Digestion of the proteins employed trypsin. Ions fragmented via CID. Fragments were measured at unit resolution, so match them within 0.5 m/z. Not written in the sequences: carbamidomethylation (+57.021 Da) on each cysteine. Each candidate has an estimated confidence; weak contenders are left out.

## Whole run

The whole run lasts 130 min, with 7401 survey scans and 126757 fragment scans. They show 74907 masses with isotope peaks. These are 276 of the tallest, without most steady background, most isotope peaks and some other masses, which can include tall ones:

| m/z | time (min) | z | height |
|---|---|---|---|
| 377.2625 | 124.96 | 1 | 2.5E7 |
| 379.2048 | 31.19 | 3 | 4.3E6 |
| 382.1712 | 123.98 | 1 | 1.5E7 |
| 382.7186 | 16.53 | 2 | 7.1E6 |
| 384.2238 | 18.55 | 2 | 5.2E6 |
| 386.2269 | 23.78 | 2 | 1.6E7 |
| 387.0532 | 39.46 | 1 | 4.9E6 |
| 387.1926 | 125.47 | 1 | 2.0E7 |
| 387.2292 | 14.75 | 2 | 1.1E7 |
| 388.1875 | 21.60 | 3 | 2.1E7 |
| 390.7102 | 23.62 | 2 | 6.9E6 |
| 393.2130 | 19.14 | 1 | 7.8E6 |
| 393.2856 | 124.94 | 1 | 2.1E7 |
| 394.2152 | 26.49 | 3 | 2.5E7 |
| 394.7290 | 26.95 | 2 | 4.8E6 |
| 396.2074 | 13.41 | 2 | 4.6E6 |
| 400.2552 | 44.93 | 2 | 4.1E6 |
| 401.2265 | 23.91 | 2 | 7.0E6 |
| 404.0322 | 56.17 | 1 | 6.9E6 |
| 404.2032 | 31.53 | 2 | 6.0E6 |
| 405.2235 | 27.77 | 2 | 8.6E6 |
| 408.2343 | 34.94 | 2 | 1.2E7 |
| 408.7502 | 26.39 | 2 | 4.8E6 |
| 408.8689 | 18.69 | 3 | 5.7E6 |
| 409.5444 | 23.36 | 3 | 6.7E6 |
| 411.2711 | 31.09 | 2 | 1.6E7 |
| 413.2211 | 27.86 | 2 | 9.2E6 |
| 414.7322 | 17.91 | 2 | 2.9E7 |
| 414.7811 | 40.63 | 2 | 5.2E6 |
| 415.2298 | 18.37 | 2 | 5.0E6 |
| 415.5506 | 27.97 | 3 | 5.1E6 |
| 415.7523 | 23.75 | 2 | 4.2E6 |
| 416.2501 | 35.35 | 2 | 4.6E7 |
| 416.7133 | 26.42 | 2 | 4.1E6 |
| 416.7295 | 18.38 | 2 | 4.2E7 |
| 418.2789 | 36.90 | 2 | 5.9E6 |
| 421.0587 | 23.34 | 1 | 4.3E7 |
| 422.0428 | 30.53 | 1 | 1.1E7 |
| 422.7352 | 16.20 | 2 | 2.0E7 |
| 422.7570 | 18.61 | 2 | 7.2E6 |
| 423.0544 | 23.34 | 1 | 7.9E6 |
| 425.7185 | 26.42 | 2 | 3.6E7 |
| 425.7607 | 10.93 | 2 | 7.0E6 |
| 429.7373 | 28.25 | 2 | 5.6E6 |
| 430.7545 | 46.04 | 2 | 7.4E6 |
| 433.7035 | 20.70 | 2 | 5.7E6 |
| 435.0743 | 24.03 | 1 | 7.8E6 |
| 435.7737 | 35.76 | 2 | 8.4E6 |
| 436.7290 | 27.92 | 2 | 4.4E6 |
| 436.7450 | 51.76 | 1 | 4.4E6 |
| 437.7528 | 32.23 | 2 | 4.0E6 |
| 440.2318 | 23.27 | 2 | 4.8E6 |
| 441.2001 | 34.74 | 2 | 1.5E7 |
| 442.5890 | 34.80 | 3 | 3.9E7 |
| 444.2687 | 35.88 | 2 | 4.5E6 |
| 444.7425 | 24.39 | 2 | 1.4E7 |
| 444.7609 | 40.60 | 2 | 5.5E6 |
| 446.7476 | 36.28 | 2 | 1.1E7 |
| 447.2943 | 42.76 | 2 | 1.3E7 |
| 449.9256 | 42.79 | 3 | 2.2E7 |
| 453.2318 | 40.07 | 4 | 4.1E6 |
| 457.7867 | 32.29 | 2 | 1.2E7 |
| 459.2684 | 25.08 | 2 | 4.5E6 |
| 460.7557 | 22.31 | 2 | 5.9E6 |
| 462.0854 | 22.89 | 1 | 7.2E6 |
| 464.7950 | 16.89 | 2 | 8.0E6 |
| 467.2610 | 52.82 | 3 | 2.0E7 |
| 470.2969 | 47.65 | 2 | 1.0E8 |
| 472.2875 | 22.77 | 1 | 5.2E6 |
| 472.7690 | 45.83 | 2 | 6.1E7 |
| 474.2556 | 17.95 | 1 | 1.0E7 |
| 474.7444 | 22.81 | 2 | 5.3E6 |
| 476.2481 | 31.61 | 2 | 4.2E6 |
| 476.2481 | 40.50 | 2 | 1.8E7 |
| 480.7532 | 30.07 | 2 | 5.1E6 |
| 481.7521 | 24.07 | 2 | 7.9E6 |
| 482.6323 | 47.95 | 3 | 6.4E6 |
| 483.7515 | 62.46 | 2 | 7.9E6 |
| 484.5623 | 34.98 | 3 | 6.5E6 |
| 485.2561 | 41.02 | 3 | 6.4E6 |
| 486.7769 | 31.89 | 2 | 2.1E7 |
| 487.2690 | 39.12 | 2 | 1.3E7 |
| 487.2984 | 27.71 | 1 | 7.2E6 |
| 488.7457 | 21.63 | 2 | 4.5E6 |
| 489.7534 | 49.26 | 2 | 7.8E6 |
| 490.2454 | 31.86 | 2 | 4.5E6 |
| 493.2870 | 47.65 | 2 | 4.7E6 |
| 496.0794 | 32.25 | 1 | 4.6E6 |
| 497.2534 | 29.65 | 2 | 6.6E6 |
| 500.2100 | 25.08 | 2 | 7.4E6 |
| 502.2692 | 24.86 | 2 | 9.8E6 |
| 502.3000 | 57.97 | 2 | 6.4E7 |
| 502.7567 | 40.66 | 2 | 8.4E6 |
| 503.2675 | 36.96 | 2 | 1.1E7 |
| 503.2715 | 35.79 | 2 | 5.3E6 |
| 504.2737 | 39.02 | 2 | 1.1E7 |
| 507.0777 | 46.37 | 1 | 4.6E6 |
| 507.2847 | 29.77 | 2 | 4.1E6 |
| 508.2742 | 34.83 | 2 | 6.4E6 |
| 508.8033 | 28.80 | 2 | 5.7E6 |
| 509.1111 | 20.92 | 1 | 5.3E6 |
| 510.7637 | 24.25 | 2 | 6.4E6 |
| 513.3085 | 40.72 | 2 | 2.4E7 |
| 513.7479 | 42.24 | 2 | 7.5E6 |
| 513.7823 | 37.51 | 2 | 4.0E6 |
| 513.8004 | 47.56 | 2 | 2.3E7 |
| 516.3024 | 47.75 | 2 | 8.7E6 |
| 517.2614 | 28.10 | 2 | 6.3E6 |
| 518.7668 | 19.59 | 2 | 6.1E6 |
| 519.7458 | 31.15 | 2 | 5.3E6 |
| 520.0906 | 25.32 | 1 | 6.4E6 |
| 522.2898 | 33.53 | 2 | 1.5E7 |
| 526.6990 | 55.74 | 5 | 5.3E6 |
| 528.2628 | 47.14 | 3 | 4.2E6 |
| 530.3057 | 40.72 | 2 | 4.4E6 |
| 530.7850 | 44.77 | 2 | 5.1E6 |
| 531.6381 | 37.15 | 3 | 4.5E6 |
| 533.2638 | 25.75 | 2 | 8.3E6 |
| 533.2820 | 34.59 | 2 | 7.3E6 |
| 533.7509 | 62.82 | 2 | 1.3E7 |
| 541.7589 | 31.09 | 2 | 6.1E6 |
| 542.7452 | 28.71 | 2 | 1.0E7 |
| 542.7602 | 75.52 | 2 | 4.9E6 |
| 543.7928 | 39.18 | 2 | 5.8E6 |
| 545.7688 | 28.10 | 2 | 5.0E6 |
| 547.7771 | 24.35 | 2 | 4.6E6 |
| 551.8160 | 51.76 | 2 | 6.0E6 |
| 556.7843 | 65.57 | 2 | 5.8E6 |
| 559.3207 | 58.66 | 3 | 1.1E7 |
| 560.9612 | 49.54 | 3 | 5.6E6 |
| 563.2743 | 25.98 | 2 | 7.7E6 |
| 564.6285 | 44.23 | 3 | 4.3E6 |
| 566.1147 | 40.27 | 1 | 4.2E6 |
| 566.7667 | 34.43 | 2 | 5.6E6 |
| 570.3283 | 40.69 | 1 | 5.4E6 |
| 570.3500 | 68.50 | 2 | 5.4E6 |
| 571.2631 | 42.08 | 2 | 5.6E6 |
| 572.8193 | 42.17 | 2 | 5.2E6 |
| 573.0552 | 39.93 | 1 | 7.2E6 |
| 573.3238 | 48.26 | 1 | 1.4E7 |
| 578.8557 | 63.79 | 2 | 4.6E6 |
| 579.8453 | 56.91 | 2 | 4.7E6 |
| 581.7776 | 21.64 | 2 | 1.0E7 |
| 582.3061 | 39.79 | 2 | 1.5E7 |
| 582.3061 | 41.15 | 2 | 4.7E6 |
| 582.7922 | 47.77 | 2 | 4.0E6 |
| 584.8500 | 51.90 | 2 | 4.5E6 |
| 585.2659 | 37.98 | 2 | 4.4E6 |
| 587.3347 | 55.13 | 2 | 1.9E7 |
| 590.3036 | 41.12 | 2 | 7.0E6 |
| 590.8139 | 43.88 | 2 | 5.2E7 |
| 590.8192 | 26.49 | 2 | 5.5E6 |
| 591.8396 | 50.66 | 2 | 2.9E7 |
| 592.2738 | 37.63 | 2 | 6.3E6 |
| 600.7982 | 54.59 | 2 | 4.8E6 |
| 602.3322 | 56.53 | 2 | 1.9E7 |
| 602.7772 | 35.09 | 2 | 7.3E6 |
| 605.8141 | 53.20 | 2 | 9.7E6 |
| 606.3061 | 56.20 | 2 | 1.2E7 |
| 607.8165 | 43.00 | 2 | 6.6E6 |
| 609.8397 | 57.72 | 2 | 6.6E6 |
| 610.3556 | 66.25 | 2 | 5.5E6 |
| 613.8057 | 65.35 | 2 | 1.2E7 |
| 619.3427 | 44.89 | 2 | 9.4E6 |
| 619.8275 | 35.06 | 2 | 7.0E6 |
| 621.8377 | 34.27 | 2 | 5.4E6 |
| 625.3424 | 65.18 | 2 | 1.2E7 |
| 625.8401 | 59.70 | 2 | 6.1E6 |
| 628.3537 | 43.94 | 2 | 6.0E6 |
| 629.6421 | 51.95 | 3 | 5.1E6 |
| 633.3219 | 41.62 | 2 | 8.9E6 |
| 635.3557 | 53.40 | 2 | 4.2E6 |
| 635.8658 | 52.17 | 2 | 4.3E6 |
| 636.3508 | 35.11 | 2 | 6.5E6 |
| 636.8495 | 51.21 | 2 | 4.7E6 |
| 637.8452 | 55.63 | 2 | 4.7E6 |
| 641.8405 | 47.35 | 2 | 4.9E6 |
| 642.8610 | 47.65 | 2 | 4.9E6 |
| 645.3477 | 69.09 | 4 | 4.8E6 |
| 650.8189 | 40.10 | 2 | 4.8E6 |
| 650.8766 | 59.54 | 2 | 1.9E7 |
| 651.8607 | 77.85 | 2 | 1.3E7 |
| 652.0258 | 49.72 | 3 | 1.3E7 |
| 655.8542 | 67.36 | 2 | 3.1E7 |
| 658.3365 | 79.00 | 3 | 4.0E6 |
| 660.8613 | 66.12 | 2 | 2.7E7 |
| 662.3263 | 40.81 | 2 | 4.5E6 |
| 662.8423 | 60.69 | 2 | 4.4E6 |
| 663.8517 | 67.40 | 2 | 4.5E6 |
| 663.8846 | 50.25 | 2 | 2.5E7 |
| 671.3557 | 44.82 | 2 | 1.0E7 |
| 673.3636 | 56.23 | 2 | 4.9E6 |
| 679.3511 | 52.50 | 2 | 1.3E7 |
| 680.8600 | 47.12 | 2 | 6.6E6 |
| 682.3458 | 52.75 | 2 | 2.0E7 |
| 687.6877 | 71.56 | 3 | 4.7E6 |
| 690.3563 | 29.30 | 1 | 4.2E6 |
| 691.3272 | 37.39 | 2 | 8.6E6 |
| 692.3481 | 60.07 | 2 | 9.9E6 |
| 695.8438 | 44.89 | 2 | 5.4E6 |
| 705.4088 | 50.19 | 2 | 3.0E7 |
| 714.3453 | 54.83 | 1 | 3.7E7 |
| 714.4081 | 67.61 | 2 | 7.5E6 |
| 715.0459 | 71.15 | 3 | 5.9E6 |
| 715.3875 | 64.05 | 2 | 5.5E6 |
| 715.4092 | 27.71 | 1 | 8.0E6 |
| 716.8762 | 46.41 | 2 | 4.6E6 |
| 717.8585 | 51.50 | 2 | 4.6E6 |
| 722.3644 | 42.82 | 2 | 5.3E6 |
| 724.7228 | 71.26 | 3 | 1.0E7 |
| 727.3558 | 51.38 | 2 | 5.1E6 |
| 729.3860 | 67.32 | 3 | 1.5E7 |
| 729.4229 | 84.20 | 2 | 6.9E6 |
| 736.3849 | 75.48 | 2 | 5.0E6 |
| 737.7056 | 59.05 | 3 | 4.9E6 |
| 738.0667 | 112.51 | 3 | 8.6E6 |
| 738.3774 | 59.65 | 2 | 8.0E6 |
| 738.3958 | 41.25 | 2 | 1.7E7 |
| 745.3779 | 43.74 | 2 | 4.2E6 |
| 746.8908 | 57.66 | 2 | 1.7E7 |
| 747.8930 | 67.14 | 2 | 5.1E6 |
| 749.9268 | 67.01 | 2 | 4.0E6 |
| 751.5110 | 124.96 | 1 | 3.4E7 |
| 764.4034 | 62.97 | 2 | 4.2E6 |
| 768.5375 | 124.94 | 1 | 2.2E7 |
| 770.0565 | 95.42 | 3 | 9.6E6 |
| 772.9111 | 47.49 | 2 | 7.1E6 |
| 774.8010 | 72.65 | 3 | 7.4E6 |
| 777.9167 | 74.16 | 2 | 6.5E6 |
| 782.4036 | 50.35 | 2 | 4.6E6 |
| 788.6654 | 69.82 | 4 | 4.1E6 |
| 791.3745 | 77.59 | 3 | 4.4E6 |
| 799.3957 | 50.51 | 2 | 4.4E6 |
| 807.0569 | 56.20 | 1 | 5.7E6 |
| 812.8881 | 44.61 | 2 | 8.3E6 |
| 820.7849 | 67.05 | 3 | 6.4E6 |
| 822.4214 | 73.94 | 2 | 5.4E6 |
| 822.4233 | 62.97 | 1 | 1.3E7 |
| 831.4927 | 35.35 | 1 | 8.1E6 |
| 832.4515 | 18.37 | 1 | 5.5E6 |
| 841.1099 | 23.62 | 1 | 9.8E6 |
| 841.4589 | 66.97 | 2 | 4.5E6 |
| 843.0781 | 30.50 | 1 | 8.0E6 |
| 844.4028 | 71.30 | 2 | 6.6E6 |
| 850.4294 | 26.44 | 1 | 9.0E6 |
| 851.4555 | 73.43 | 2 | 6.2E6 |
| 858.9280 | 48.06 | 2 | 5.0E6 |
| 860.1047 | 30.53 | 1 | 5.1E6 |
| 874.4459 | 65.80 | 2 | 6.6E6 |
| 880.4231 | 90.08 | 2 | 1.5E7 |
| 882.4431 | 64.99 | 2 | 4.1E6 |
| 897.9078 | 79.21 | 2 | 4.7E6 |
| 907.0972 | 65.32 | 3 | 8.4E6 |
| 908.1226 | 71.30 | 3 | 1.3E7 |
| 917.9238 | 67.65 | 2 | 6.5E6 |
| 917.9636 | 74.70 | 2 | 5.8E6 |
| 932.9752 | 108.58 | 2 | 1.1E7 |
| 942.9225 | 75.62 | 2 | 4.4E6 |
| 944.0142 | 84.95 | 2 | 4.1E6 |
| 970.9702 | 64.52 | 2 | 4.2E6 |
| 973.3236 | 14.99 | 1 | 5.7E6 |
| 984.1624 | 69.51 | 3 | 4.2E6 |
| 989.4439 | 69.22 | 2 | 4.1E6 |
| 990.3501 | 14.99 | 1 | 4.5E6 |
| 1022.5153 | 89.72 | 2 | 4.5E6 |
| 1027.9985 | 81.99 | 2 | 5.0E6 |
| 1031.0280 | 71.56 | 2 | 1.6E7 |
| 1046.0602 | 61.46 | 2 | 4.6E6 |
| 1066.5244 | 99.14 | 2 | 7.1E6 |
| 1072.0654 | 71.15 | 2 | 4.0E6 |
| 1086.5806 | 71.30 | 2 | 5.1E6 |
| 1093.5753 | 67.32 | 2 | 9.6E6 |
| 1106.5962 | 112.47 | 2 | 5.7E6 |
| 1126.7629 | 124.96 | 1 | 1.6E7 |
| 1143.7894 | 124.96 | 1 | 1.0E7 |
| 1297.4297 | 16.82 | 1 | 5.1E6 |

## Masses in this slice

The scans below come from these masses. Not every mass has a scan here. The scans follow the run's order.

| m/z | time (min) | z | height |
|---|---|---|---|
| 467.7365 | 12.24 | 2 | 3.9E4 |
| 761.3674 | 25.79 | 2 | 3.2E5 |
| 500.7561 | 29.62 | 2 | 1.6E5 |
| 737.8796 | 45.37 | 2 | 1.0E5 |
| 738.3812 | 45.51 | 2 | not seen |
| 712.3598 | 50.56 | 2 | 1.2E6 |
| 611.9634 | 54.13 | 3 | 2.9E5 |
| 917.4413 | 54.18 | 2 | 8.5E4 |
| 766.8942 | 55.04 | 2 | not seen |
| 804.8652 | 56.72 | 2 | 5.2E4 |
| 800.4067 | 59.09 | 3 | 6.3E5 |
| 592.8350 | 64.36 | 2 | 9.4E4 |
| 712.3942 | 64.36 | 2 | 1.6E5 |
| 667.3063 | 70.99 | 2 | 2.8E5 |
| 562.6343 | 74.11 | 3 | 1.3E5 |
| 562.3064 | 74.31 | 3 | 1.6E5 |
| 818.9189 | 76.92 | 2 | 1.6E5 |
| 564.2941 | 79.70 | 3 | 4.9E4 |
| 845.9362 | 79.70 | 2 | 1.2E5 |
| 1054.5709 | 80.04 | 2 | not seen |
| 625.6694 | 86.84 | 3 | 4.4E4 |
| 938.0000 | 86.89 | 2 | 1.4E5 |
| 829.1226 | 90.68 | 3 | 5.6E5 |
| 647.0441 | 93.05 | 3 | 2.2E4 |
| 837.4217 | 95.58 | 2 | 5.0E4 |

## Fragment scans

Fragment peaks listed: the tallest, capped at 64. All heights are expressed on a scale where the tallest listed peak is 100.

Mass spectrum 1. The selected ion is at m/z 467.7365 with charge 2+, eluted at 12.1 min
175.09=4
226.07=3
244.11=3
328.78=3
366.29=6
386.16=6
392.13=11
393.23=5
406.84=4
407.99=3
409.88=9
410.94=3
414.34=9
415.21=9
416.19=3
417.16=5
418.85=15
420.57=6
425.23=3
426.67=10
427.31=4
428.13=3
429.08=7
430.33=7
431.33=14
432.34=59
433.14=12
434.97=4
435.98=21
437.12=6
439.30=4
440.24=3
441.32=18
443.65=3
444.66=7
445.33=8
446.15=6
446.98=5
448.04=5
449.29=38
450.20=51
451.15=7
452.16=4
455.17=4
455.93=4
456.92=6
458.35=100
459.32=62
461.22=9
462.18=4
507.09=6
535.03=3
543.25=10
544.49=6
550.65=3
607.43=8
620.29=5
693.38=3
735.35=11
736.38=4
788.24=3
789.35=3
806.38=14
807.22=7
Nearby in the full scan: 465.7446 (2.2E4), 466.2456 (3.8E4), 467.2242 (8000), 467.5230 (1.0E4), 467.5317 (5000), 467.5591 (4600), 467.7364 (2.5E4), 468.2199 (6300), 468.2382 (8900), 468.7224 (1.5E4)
Interpretation: KADIDMNK [85%]; or other [15%]
Matched peaks:
244.11	y2-NH3
392.13	y3
458.35	precursor-H2O^2+
543.25	b5
620.29	y5
735.35	y6
736.38	y6 M+1
789.35	y7-NH3
806.38	y7
807.22	y7 M+1

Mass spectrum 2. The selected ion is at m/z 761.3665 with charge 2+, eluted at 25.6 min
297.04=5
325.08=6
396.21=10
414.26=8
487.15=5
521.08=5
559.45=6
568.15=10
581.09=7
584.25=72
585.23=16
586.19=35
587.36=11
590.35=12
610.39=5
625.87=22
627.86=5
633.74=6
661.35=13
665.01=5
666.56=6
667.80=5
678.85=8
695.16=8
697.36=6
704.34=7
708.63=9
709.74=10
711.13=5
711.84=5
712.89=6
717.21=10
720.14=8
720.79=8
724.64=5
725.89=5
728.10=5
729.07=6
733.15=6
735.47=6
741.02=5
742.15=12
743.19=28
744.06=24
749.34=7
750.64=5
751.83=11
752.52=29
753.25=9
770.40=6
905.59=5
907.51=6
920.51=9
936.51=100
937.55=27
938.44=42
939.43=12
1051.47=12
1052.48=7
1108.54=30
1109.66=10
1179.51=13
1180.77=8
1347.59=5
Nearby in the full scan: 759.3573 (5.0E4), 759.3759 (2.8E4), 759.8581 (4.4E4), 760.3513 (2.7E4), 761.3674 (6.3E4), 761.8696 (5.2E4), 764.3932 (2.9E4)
Interpretation: EAAAAGDPSPAPPSGAR [99%]
Matched peaks:
325.08	b4-H2O
396.21	b5-H2O
414.26	b5
487.15	y5
568.15	b7-H2O
584.25	y6
585.23	y6 M+1
586.19	b7
587.36	b7 M+1
590.35	y13^2+
625.87	y14^2+
661.35	y15^2+
770.40	b9
936.51	y10
937.55	y10 M+1
938.44	b11
939.43	b11 M+1
1051.47	y11
1052.48	y11 M+1
1108.54	y12
1109.66	y12 M+1
1179.51	y13
1347.59	b16

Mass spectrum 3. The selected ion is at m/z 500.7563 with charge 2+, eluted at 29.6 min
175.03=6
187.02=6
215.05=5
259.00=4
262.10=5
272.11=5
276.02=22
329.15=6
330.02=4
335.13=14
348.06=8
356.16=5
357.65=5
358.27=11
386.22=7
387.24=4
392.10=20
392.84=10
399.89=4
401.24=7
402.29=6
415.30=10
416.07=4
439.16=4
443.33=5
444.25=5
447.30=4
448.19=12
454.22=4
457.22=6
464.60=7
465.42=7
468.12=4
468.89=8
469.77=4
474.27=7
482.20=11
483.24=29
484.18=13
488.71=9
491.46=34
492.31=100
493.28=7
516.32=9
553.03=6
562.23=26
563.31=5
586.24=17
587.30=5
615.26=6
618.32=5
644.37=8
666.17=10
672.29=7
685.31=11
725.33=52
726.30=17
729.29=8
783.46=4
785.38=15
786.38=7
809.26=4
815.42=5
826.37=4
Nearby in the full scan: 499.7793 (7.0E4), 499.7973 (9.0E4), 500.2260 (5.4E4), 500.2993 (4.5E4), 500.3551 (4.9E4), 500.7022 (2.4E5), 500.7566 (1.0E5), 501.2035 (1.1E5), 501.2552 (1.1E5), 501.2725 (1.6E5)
Interpretation: DSLVEAGGPR [99%]
Matched peaks:
272.11	y2
329.15	y3
386.22	y4
415.30	b4
457.22	y5
491.46	precursor-H2O^2+
586.24	y6
615.26	b6
672.29	b7
685.31	y7
729.29	b8
826.37	b9

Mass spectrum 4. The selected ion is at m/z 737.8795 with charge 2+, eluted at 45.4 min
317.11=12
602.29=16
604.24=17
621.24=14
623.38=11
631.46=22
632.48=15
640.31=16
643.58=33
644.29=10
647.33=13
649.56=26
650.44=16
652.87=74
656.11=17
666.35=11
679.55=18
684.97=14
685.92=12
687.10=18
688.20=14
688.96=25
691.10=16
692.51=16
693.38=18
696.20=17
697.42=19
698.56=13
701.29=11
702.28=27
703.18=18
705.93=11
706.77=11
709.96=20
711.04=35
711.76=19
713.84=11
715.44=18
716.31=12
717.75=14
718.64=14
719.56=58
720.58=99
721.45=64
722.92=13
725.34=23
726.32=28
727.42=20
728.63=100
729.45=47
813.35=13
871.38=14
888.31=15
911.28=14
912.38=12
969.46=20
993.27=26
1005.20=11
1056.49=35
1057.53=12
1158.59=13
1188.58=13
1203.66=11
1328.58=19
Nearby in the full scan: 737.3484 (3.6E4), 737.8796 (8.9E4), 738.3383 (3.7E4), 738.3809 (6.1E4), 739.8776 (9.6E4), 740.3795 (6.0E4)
Interpretation: AVTFSDLHTADGLK [99%]
Matched peaks:
317.11	y3
602.29	y11^2+
604.24	y6
621.24	b6
652.87	y12^2+
728.63	precursor-H2O^2+
871.38	b8
969.46	y9
1056.49	y10
1057.53	y10 M+1
1158.59	b11
1203.66	y11
1328.58	b13

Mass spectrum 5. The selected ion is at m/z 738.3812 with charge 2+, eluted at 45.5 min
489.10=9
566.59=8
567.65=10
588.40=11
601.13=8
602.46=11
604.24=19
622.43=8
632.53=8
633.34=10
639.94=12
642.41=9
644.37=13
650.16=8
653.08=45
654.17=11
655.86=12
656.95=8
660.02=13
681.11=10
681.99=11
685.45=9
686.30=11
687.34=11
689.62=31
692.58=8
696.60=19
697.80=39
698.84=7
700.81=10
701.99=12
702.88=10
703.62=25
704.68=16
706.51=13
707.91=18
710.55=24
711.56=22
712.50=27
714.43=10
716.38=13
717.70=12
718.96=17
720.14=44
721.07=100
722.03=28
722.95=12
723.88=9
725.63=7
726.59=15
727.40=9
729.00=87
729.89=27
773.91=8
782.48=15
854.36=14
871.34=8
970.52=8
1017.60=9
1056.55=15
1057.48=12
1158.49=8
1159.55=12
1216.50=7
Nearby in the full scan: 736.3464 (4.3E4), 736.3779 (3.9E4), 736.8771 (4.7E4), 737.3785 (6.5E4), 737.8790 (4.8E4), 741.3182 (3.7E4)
Interpretation: AVTFSDLHTADGLK as its M+1 isotope [99%]
Matched peaks:
602.46	y11^2+
604.24	y6
653.08	y12^2+
716.38	b7-H2O
729.00	precursor-H2O^2+
854.36	y8
871.34	b8
1056.55	y10
1057.48	y10 M+1
1158.49	b11

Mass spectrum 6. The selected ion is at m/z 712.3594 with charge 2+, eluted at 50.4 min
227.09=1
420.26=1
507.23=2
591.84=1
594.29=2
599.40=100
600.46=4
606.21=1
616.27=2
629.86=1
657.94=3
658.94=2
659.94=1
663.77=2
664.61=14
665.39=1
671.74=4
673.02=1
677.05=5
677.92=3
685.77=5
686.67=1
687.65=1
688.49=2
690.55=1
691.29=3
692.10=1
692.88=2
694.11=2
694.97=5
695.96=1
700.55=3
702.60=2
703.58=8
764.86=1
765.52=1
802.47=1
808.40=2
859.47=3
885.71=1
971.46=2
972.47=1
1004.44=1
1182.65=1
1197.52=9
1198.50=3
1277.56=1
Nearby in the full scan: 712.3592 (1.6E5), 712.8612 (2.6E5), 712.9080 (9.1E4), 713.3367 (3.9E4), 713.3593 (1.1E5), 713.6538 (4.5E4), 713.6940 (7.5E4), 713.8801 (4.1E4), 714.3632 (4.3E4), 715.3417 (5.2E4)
Interpretation: LLPEYVDSSCIK [99%]
Matched peaks:
420.26	y3
507.23	y4
594.29	y5
599.40	y10^2+
691.29	y6-H2O
692.10	y6-H2O M+1
703.58	precursor-H2O^2+
808.40	y7
1004.44	b9
1197.52	y10
1198.50	y10 M+1
1277.56	b11

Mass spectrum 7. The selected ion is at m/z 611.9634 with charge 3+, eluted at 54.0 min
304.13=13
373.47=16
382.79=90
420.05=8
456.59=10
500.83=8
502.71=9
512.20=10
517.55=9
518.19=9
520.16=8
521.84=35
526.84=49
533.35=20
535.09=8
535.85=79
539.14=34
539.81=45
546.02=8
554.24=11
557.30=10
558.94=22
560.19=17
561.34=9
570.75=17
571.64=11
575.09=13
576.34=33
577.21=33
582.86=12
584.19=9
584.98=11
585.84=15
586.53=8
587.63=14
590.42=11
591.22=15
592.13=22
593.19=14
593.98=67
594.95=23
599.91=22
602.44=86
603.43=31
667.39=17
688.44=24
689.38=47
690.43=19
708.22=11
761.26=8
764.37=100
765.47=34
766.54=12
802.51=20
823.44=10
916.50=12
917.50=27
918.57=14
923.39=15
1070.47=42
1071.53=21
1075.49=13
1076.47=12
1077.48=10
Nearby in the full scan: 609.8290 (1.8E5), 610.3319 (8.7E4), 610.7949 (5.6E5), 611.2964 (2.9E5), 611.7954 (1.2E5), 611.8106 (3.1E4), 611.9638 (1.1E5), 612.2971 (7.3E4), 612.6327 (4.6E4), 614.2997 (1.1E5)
Interpretation: TSLAVHGADAFPFTDER [99%]
Matched peaks:
304.13	y2
382.79	y6^2+
520.16	y4
526.84	b11-H2O^2+
535.85	b11^2+
584.98	y10^2+
667.39	y5
708.22	b14^2+
764.37	y6
765.47	y6 M+1
823.44	y15^2+
923.39	b10
1070.47	b11
1071.53	b11 M+1

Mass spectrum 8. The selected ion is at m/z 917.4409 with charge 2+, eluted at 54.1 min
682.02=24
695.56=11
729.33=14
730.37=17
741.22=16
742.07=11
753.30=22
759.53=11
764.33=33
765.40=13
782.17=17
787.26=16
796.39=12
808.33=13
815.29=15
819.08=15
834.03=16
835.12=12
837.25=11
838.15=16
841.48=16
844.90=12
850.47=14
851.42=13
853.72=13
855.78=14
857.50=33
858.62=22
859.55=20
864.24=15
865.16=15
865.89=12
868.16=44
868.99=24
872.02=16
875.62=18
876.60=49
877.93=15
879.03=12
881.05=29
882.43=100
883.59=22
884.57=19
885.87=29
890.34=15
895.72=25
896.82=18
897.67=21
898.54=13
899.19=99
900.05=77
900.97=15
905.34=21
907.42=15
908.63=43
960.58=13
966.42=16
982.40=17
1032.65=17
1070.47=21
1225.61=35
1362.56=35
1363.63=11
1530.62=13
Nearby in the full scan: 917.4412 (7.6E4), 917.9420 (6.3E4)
Interpretation: TSLAVHGADAFPFTDER [90%]
Matched peaks:
682.02	y12^2+
764.33	y6
765.40	y6 M+1
905.34	b10-H2O
908.63	precursor-H2O^2+
982.40	y8
1070.47	b11
1225.61	y11
1362.56	y12
1363.63	y12 M+1
1530.62	b15

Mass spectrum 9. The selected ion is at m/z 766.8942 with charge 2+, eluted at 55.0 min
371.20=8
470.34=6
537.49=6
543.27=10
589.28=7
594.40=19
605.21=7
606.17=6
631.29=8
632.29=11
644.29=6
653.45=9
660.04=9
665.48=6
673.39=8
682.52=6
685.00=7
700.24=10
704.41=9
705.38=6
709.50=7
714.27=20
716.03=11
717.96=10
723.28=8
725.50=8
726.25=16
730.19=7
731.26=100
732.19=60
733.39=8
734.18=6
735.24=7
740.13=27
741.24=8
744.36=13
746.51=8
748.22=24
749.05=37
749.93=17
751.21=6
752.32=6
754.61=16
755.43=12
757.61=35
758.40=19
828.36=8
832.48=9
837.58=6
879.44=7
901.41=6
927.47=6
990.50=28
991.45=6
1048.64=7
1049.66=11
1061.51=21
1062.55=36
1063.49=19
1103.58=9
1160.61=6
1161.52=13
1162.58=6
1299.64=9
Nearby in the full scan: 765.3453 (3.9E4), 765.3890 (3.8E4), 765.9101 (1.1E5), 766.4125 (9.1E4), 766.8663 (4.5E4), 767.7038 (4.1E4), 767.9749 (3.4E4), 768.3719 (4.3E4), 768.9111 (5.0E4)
Interpretation: NDSLIAENSLLESK [60%]; or other [40%]
Matched peaks:
543.27	b5
589.28	y5
726.25	b7-NH3
757.61	precursor-H2O^2+
901.41	y8-H2O
927.47	b9-NH3
990.50	y9
991.45	y9 M+1
1103.58	y10
1299.64	b12

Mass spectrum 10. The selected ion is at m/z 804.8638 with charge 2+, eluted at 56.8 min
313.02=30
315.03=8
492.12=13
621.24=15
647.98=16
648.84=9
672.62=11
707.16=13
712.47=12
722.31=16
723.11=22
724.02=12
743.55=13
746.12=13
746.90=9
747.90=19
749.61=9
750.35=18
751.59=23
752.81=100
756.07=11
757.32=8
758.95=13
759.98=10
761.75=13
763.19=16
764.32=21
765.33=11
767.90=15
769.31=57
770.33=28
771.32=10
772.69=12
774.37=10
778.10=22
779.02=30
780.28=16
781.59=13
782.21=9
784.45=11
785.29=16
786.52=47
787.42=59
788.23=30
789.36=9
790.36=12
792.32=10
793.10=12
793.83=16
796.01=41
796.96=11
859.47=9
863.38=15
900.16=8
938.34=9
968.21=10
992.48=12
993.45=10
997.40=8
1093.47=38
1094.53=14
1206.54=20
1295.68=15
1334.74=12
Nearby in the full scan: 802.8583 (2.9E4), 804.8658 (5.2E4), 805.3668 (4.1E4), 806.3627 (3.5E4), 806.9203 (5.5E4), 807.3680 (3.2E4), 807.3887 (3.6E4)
Interpretation: NCQLTELEMDDLK [90%]
Matched peaks:
621.24	y5
746.12	b6
747.90	y12^2+
750.35	y6
796.01	precursor-H2O^2+
859.47	b7
863.38	y7
992.48	y8
1093.47	y9
1094.53	y9 M+1
1206.54	y10
1334.74	y11

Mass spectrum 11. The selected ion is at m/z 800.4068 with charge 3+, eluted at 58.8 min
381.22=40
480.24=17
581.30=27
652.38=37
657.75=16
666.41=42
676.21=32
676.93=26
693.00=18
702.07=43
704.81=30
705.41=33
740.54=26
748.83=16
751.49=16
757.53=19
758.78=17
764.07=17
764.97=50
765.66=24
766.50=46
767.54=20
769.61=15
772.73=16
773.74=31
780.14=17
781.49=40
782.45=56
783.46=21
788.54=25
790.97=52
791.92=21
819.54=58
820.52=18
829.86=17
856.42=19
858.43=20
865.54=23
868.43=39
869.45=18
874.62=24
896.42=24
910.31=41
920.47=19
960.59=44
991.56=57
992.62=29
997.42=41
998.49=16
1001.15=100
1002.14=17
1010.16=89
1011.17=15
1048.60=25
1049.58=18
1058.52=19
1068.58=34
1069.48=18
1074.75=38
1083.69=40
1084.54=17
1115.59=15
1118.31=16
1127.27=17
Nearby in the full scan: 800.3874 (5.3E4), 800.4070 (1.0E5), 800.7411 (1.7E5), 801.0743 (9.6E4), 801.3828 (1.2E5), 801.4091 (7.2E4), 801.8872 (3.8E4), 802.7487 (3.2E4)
Interpretation: AVLVDHALTAGPGEAESEATVFSK [99%]
Matched peaks:
381.22	y3
480.24	y4
581.30	y5
652.38	y6
666.41	b14^2+
676.21	y13^2+
693.00	b15-H2O^2+
702.07	b15^2+
704.81	y14^2+
740.54	y15^2+
757.53	b16-H2O^2+
766.50	b16^2+
781.49	y7
790.97	y16^2+
819.54	b8
820.52	b8 M+1
865.54	b18-H2O^2+
868.43	y8
869.45	y8 M+1
874.62	b18^2+
910.31	b19^2+
920.47	b9
960.59	b20^2+
991.56	b10
992.62	b10 M+1
997.42	y9
998.49	y9 M+1
1010.16	b21^2+
1048.60	b11
1049.58	b11 M+1
1058.52	y21^2+
1068.58	y10
1069.48	y10 M+1
1083.69	b22^2+
1127.27	b23^2+

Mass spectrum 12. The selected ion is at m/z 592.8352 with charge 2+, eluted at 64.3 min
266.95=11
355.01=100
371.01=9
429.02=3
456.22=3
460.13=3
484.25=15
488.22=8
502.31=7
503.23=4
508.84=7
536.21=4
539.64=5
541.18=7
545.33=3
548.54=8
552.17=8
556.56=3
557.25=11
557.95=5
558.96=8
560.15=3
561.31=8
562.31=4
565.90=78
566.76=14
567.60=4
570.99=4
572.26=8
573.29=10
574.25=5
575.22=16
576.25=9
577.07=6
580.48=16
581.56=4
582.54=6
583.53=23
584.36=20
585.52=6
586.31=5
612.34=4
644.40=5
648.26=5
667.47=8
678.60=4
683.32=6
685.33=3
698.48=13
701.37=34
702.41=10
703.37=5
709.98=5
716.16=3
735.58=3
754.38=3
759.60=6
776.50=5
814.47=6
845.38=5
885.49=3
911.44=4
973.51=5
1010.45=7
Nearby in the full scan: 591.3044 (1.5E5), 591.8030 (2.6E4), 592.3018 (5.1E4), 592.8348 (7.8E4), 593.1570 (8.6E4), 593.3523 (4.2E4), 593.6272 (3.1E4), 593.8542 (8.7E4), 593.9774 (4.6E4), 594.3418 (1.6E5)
Interpretation: DLAALGAADLVR [99%]
Matched peaks:
371.01	b4
456.22	a5
484.25	b5
502.31	y4
541.18	b6
573.29	y5
612.34	b7
644.40	y6
701.37	y7
702.41	y7 M+1
814.47	y8
885.49	y9
911.44	b10
1010.45	b11

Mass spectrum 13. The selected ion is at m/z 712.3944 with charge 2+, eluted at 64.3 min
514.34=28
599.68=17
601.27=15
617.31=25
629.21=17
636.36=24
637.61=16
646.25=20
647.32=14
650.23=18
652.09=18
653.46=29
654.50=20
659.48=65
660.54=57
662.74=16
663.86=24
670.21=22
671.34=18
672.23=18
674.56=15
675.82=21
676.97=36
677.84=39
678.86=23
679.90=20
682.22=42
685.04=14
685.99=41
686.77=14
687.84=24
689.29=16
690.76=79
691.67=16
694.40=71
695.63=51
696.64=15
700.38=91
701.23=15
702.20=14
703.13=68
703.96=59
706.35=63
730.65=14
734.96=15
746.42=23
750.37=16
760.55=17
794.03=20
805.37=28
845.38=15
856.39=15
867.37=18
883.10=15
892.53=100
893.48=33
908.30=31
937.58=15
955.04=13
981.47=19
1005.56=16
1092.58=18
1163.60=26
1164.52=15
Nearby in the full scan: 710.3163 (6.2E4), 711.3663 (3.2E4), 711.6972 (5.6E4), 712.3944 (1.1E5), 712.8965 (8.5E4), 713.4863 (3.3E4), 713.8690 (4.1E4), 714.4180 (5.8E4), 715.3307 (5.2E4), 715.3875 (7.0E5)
Interpretation: FLASISVPGYIEK [99%]
Matched peaks:
514.34	b5-H2O
601.27	b6-H2O
700.38	b7-H2O
701.23	b7-H2O M+1
703.13	precursor-H2O^2+
706.35	y6
805.37	y7
892.53	y8
893.48	y8 M+1
1005.56	y9
1092.58	y10
1163.60	y11
1164.52	y11 M+1

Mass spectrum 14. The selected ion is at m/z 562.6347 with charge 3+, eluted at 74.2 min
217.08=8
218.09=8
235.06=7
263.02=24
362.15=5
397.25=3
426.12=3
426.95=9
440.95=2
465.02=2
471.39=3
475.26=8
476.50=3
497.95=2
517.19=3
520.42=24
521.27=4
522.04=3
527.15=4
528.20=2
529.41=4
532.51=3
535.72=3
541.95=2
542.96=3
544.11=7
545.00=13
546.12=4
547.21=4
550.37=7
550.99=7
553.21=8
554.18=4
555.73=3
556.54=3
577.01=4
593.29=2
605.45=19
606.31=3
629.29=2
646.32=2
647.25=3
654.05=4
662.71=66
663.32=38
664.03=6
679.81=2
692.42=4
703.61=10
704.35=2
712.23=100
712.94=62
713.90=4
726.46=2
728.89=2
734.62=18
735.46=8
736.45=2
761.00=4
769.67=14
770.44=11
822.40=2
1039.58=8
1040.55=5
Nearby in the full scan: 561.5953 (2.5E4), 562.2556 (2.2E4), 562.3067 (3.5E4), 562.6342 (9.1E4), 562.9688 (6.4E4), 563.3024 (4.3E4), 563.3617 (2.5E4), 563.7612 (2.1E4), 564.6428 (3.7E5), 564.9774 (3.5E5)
Interpretation: FDVN[+0.9840]GIPHLVFLDAK [95%]
Matched peaks:
218.09	y2
235.06	a2
263.02	b2
362.15	b3
497.95	b9^2+
517.19	b5-NH3
520.42	y9^2+
547.21	b10^2+
577.01	y10^2+
593.29	y5
605.45	y11^2+
629.29	b6-H2O
647.25	b6
662.71	y12^2+
692.42	y6
703.61	y13-H2O^2+
712.23	y13^2+
734.62	b13^2+
1039.58	y9
1040.55	y9 M+1

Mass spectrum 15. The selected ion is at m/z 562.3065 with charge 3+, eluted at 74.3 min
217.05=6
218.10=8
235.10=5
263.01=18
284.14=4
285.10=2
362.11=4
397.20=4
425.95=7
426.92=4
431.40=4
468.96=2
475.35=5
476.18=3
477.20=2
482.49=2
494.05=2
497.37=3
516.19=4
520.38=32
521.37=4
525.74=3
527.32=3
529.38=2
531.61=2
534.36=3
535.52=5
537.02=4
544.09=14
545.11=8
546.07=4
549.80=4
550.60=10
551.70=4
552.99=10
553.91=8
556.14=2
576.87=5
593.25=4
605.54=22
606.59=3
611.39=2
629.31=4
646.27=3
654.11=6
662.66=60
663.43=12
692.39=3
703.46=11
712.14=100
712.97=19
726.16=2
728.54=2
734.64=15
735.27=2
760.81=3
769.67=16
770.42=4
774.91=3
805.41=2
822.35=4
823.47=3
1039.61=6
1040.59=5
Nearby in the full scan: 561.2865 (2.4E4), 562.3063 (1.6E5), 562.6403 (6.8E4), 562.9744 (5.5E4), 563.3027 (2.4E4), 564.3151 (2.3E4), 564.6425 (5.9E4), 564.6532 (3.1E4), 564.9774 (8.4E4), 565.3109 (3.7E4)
Relative to scan 14, the neutral mass is about 0.98 Da lighter. Recurring here: that scan's y5, y6, y9, y9^2+, y10^2+, y11^2+, y12^2+ and y13^2+.
Interpretation: FDVNGIPHLVFLDAK [99%]
Matched peaks:
218.10	y2
235.10	a2
263.01	b2
362.11	b3
497.37	b9^2+
516.19	b5-NH3
520.38	y9^2+
576.87	y10^2+
593.25	y5
605.54	y11^2+
646.27	b6
662.66	y12^2+
692.39	y6
712.14	y13^2+
734.64	b13^2+
769.67	y14^2+ or b14^2+
805.41	y7
1039.61	y9
1040.59	y9 M+1

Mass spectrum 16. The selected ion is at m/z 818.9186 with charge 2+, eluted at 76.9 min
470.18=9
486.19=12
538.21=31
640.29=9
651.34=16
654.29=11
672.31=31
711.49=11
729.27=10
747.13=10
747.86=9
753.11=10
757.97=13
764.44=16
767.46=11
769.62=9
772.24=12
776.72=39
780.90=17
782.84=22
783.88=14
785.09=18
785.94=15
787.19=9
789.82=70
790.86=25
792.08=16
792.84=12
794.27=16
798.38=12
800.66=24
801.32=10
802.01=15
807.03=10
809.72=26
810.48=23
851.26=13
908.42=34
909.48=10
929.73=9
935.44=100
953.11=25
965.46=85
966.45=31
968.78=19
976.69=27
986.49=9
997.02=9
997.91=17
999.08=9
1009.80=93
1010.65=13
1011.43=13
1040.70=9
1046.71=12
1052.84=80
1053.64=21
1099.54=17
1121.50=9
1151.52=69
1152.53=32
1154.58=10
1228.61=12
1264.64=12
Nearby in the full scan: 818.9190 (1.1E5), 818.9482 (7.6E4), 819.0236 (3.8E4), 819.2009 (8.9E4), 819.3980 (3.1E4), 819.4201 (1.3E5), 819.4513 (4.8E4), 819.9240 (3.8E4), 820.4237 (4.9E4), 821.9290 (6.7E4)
Interpretation: GDSLLWGGSLIEYAR [99%]
Matched peaks:
486.19	b5
538.21	y4
651.34	y5
654.29	b6-H2O
672.31	b6
729.27	b7
764.44	y6
908.42	y8
909.48	y8 M+1
965.46	y9
966.45	y9 M+1
986.49	b10
1099.54	b11
1151.52	y10
1152.53	y10 M+1
1228.61	b12
1264.64	y11

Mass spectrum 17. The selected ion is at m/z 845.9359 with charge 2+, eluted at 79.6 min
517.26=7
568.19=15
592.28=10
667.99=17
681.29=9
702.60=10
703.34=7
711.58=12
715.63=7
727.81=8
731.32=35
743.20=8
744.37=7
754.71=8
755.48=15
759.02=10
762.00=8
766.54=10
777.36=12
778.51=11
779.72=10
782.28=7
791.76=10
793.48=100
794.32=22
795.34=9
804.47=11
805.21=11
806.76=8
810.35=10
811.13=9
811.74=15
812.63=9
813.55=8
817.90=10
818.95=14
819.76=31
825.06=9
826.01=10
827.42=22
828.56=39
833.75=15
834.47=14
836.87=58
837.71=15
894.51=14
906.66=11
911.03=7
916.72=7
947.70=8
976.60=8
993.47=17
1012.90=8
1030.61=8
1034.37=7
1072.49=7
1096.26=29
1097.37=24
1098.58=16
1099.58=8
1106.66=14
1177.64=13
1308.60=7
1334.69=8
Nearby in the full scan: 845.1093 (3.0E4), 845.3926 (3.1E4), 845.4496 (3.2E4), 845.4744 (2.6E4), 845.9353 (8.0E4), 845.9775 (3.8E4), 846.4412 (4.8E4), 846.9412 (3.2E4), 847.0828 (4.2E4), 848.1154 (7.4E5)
Interpretation: QQADAALSEFLQEIK [99%]
Matched peaks:
517.26	y4
568.19	b6-NH3
681.29	b7-NH3
777.36	y6
836.87	precursor-H2O^2+
906.66	y7
976.60	y8-NH3
993.47	y8
1106.66	y9
1177.64	y10

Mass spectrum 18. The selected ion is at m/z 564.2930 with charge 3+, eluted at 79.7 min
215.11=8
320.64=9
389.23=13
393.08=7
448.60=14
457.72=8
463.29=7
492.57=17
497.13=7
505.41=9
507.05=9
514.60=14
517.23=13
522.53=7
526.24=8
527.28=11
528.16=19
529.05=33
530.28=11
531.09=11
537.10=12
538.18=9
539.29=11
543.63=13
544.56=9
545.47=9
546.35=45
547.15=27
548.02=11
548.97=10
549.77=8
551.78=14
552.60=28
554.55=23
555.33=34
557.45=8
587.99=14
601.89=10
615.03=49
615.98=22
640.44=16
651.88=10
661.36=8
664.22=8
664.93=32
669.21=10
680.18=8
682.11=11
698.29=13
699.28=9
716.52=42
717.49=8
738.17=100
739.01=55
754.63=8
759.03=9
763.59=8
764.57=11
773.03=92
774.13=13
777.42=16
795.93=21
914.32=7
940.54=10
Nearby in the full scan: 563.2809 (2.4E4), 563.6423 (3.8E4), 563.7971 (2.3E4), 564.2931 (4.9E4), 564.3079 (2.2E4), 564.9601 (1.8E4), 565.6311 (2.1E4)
Interpretation: QQADAALSEFLQEIK [99%]
Matched peaks:
389.23	y3
393.08	b8^2+
457.72	b9^2+
517.23	y4
587.99	b11^2+
651.88	b12^2+
680.18	b7-H2O
698.29	b7
716.52	b13^2+
773.03	b14^2+
777.42	y6
914.32	b9

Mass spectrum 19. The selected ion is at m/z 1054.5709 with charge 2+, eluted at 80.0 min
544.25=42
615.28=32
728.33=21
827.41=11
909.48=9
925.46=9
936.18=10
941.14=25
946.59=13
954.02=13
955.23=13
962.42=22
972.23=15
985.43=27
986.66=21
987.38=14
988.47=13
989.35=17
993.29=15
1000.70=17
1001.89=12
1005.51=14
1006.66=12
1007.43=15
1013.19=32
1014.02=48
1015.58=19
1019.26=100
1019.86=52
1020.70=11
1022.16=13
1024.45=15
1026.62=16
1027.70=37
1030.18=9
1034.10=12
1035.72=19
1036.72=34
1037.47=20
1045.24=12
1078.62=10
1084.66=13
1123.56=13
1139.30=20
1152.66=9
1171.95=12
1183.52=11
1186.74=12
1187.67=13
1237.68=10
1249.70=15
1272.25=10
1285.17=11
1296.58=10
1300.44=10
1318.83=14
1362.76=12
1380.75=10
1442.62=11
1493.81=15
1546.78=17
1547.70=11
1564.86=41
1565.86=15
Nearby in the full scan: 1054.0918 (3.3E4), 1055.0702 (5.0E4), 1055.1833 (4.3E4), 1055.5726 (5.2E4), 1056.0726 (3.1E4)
Interpretation: LNPSEVGDIVVGTVLAPGSQR [90%]
Matched peaks:
544.25	y5
615.28	y6
728.33	y7
827.41	y8
925.46	b9
941.14	y19^2+
985.43	y10
1007.43	b10-NH3
1024.45	b10
1084.66	y11
1123.56	b11
1183.52	y12
1296.58	y13
1362.76	b14-H2O
1380.75	b14
1493.81	b15
1546.78	b16-H2O
1547.70	b16-H2O M+1
1564.86	b16
1565.86	b16 M+1

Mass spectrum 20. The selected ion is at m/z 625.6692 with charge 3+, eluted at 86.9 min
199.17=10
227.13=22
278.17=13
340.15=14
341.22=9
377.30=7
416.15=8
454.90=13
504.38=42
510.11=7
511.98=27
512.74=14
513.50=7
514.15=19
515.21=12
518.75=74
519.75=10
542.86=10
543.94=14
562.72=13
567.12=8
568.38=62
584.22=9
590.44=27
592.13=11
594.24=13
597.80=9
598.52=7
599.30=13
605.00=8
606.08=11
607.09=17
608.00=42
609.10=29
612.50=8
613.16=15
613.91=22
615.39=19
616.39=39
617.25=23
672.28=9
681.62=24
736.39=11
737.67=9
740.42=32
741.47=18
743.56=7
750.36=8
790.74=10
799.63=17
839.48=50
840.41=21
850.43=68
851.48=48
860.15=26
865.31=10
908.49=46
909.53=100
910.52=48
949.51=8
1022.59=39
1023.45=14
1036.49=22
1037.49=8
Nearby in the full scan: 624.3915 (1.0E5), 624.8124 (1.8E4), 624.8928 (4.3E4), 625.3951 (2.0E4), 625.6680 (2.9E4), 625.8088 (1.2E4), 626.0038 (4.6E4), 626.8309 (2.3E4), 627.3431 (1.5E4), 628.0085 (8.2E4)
Interpretation: GVDEILLVSVNDPFVMK [99%]
Matched peaks:
278.17	y2
377.30	y3
454.90	b9-H2O^2+
504.38	b10-H2O^2+
514.15	b5
518.75	y9^2+
568.38	y10^2+
599.30	a6
681.62	y12^2+
736.39	y6
740.42	b7
741.47	b7 M+1
750.36	b14^2+
799.63	b15^2+
839.48	b8
840.41	b8 M+1
850.43	y7
851.48	y7 M+1
860.15	y15^2+
908.49	b9-H2O
909.53	y16^2+
949.51	y8
1036.49	y9
1037.49	y9 M+1

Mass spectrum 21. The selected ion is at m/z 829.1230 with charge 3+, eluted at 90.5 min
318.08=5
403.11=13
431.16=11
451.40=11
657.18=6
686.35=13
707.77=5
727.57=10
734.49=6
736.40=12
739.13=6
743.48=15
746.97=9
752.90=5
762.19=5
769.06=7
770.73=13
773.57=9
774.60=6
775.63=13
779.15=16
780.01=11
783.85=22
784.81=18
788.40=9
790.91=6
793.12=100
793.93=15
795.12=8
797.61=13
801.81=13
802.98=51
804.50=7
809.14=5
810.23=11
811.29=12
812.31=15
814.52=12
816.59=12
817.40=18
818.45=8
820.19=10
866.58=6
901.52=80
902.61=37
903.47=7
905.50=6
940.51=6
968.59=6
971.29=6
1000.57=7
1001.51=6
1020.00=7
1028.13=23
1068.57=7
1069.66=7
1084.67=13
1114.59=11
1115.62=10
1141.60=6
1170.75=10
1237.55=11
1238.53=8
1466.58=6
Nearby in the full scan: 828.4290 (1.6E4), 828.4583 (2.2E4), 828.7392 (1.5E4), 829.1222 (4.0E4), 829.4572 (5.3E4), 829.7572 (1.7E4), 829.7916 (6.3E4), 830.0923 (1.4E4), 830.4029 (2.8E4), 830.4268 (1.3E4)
Interpretation: KELDALLSDDSLANVPFLILGNK [90%]
Matched peaks:
318.08	y3
431.16	y4
451.40	y8^2+
686.35	b13^2+
734.49	b14-H2O^2+
743.48	b14^2+
783.85	b15-H2O^2+
793.12	b15^2+
804.50	y7
901.52	y8
902.61	y8 M+1
968.59	b9-NH3
1028.13	b19^2+
1084.67	b20^2+
1114.59	y10 or y21^2+

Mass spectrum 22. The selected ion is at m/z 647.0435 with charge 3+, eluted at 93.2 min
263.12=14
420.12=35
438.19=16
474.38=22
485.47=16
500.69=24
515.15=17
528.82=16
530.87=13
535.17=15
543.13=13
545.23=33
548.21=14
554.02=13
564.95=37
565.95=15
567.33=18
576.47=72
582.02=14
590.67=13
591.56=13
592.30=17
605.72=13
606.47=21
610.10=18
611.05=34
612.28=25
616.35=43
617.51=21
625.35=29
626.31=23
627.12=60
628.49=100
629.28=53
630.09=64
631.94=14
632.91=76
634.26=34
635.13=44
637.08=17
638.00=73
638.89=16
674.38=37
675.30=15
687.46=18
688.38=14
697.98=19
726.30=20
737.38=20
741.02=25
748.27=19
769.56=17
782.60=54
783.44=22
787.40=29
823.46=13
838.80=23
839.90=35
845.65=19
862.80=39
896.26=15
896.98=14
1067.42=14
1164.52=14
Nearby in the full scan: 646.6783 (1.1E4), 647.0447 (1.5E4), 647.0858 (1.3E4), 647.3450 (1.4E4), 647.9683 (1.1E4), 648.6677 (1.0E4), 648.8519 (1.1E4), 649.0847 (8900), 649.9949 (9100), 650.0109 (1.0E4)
Interpretation: ITASAAIPDVVLLEGLLDK as its M+1 isotope [99%]
Matched peaks:
500.69	y9^2+
515.15	b6
545.23	y5
567.33	b12-H2O^2+
576.47	b12^2+
628.49	b7
632.91	b13^2+
674.38	y6
675.30	y6 M+1
748.27	y14^2+
782.60	b16^2+
787.40	y7
862.80	y17^2+
896.98	b18^2+

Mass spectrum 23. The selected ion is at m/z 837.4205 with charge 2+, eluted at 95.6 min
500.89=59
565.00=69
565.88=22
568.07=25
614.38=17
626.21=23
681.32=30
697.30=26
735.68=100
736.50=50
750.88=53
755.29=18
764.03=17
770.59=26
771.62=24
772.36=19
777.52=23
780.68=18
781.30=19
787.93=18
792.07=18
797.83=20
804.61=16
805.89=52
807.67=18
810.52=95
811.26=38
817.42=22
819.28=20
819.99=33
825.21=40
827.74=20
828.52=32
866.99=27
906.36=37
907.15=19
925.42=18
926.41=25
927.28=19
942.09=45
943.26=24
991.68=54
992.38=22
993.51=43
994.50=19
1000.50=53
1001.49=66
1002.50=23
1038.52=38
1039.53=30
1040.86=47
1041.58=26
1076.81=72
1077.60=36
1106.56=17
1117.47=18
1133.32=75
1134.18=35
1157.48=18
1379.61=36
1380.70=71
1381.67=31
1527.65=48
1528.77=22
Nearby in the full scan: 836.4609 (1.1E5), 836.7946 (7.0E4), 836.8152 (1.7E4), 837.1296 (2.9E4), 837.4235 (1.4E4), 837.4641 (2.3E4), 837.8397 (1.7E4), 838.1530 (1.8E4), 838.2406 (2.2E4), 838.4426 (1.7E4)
Relative to scan 17, the neutral mass is about 17.03 Da lighter. The peaks in common include that scan's y6, y7, y8 and y9.
Interpretation: [-17.0265]-QQADAALSEFLQEIK [90%]
Matched peaks:
568.07	b6
681.32	b7
777.52	y6
828.52	precursor-H2O^2+
906.36	y7
993.51	y8
994.50	y8 M+1
1106.56	y9
1157.48	b11
1527.65	b14
1528.77	b14 M+1

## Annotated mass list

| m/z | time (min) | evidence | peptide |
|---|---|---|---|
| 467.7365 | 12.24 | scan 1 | KADIDMNK |
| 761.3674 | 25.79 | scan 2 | EAAAAGDPSPAPPSGAR |
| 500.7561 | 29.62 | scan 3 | DSLVEAGGPR |
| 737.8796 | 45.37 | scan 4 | AVTFSDLHTADGLK |
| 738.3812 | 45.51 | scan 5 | AVTFSDLHTADGLK as its M+1 isotope |
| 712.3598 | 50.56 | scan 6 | LLPEYVDSSCIK |
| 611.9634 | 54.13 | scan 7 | TSLAVHGADAFPFTDER |
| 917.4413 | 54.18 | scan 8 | TSLAVHGADAFPFTDER |
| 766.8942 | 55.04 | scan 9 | NDSLIAENSLLESK (uncertain) |
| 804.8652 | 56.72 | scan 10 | NCQLTELEMDDLK |
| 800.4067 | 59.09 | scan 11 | AVLVDHALTAGPGEAESEATVFSK |
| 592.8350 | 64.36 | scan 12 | DLAALGAADLVR |
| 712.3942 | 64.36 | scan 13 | FLASISVPGYIEK |
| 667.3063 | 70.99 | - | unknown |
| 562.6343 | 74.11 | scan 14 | FDVN[+0.9840]GIPHLVFLDAK |
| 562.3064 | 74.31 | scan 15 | FDVNGIPHLVFLDAK |
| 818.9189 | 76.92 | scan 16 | GDSLLWGGSLIEYAR |
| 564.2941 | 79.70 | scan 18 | QQADAALSEFLQEIK |
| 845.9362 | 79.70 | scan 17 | QQADAALSEFLQEIK |
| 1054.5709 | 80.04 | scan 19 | LNPSEVGDIVVGTVLAPGSQR |
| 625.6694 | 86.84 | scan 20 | GVDEILLVSVNDPFVMK |
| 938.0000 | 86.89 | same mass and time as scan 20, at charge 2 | GVDEILLVSVNDPFVMK |
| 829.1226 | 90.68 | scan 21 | KELDALLSDDSLANVPFLILGNK |
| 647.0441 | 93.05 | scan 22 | ITASAAIPDVVLLEGLLDK as its M+1 isotope |
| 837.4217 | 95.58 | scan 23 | [-17.0265]-QQADAALSEFLQEIK |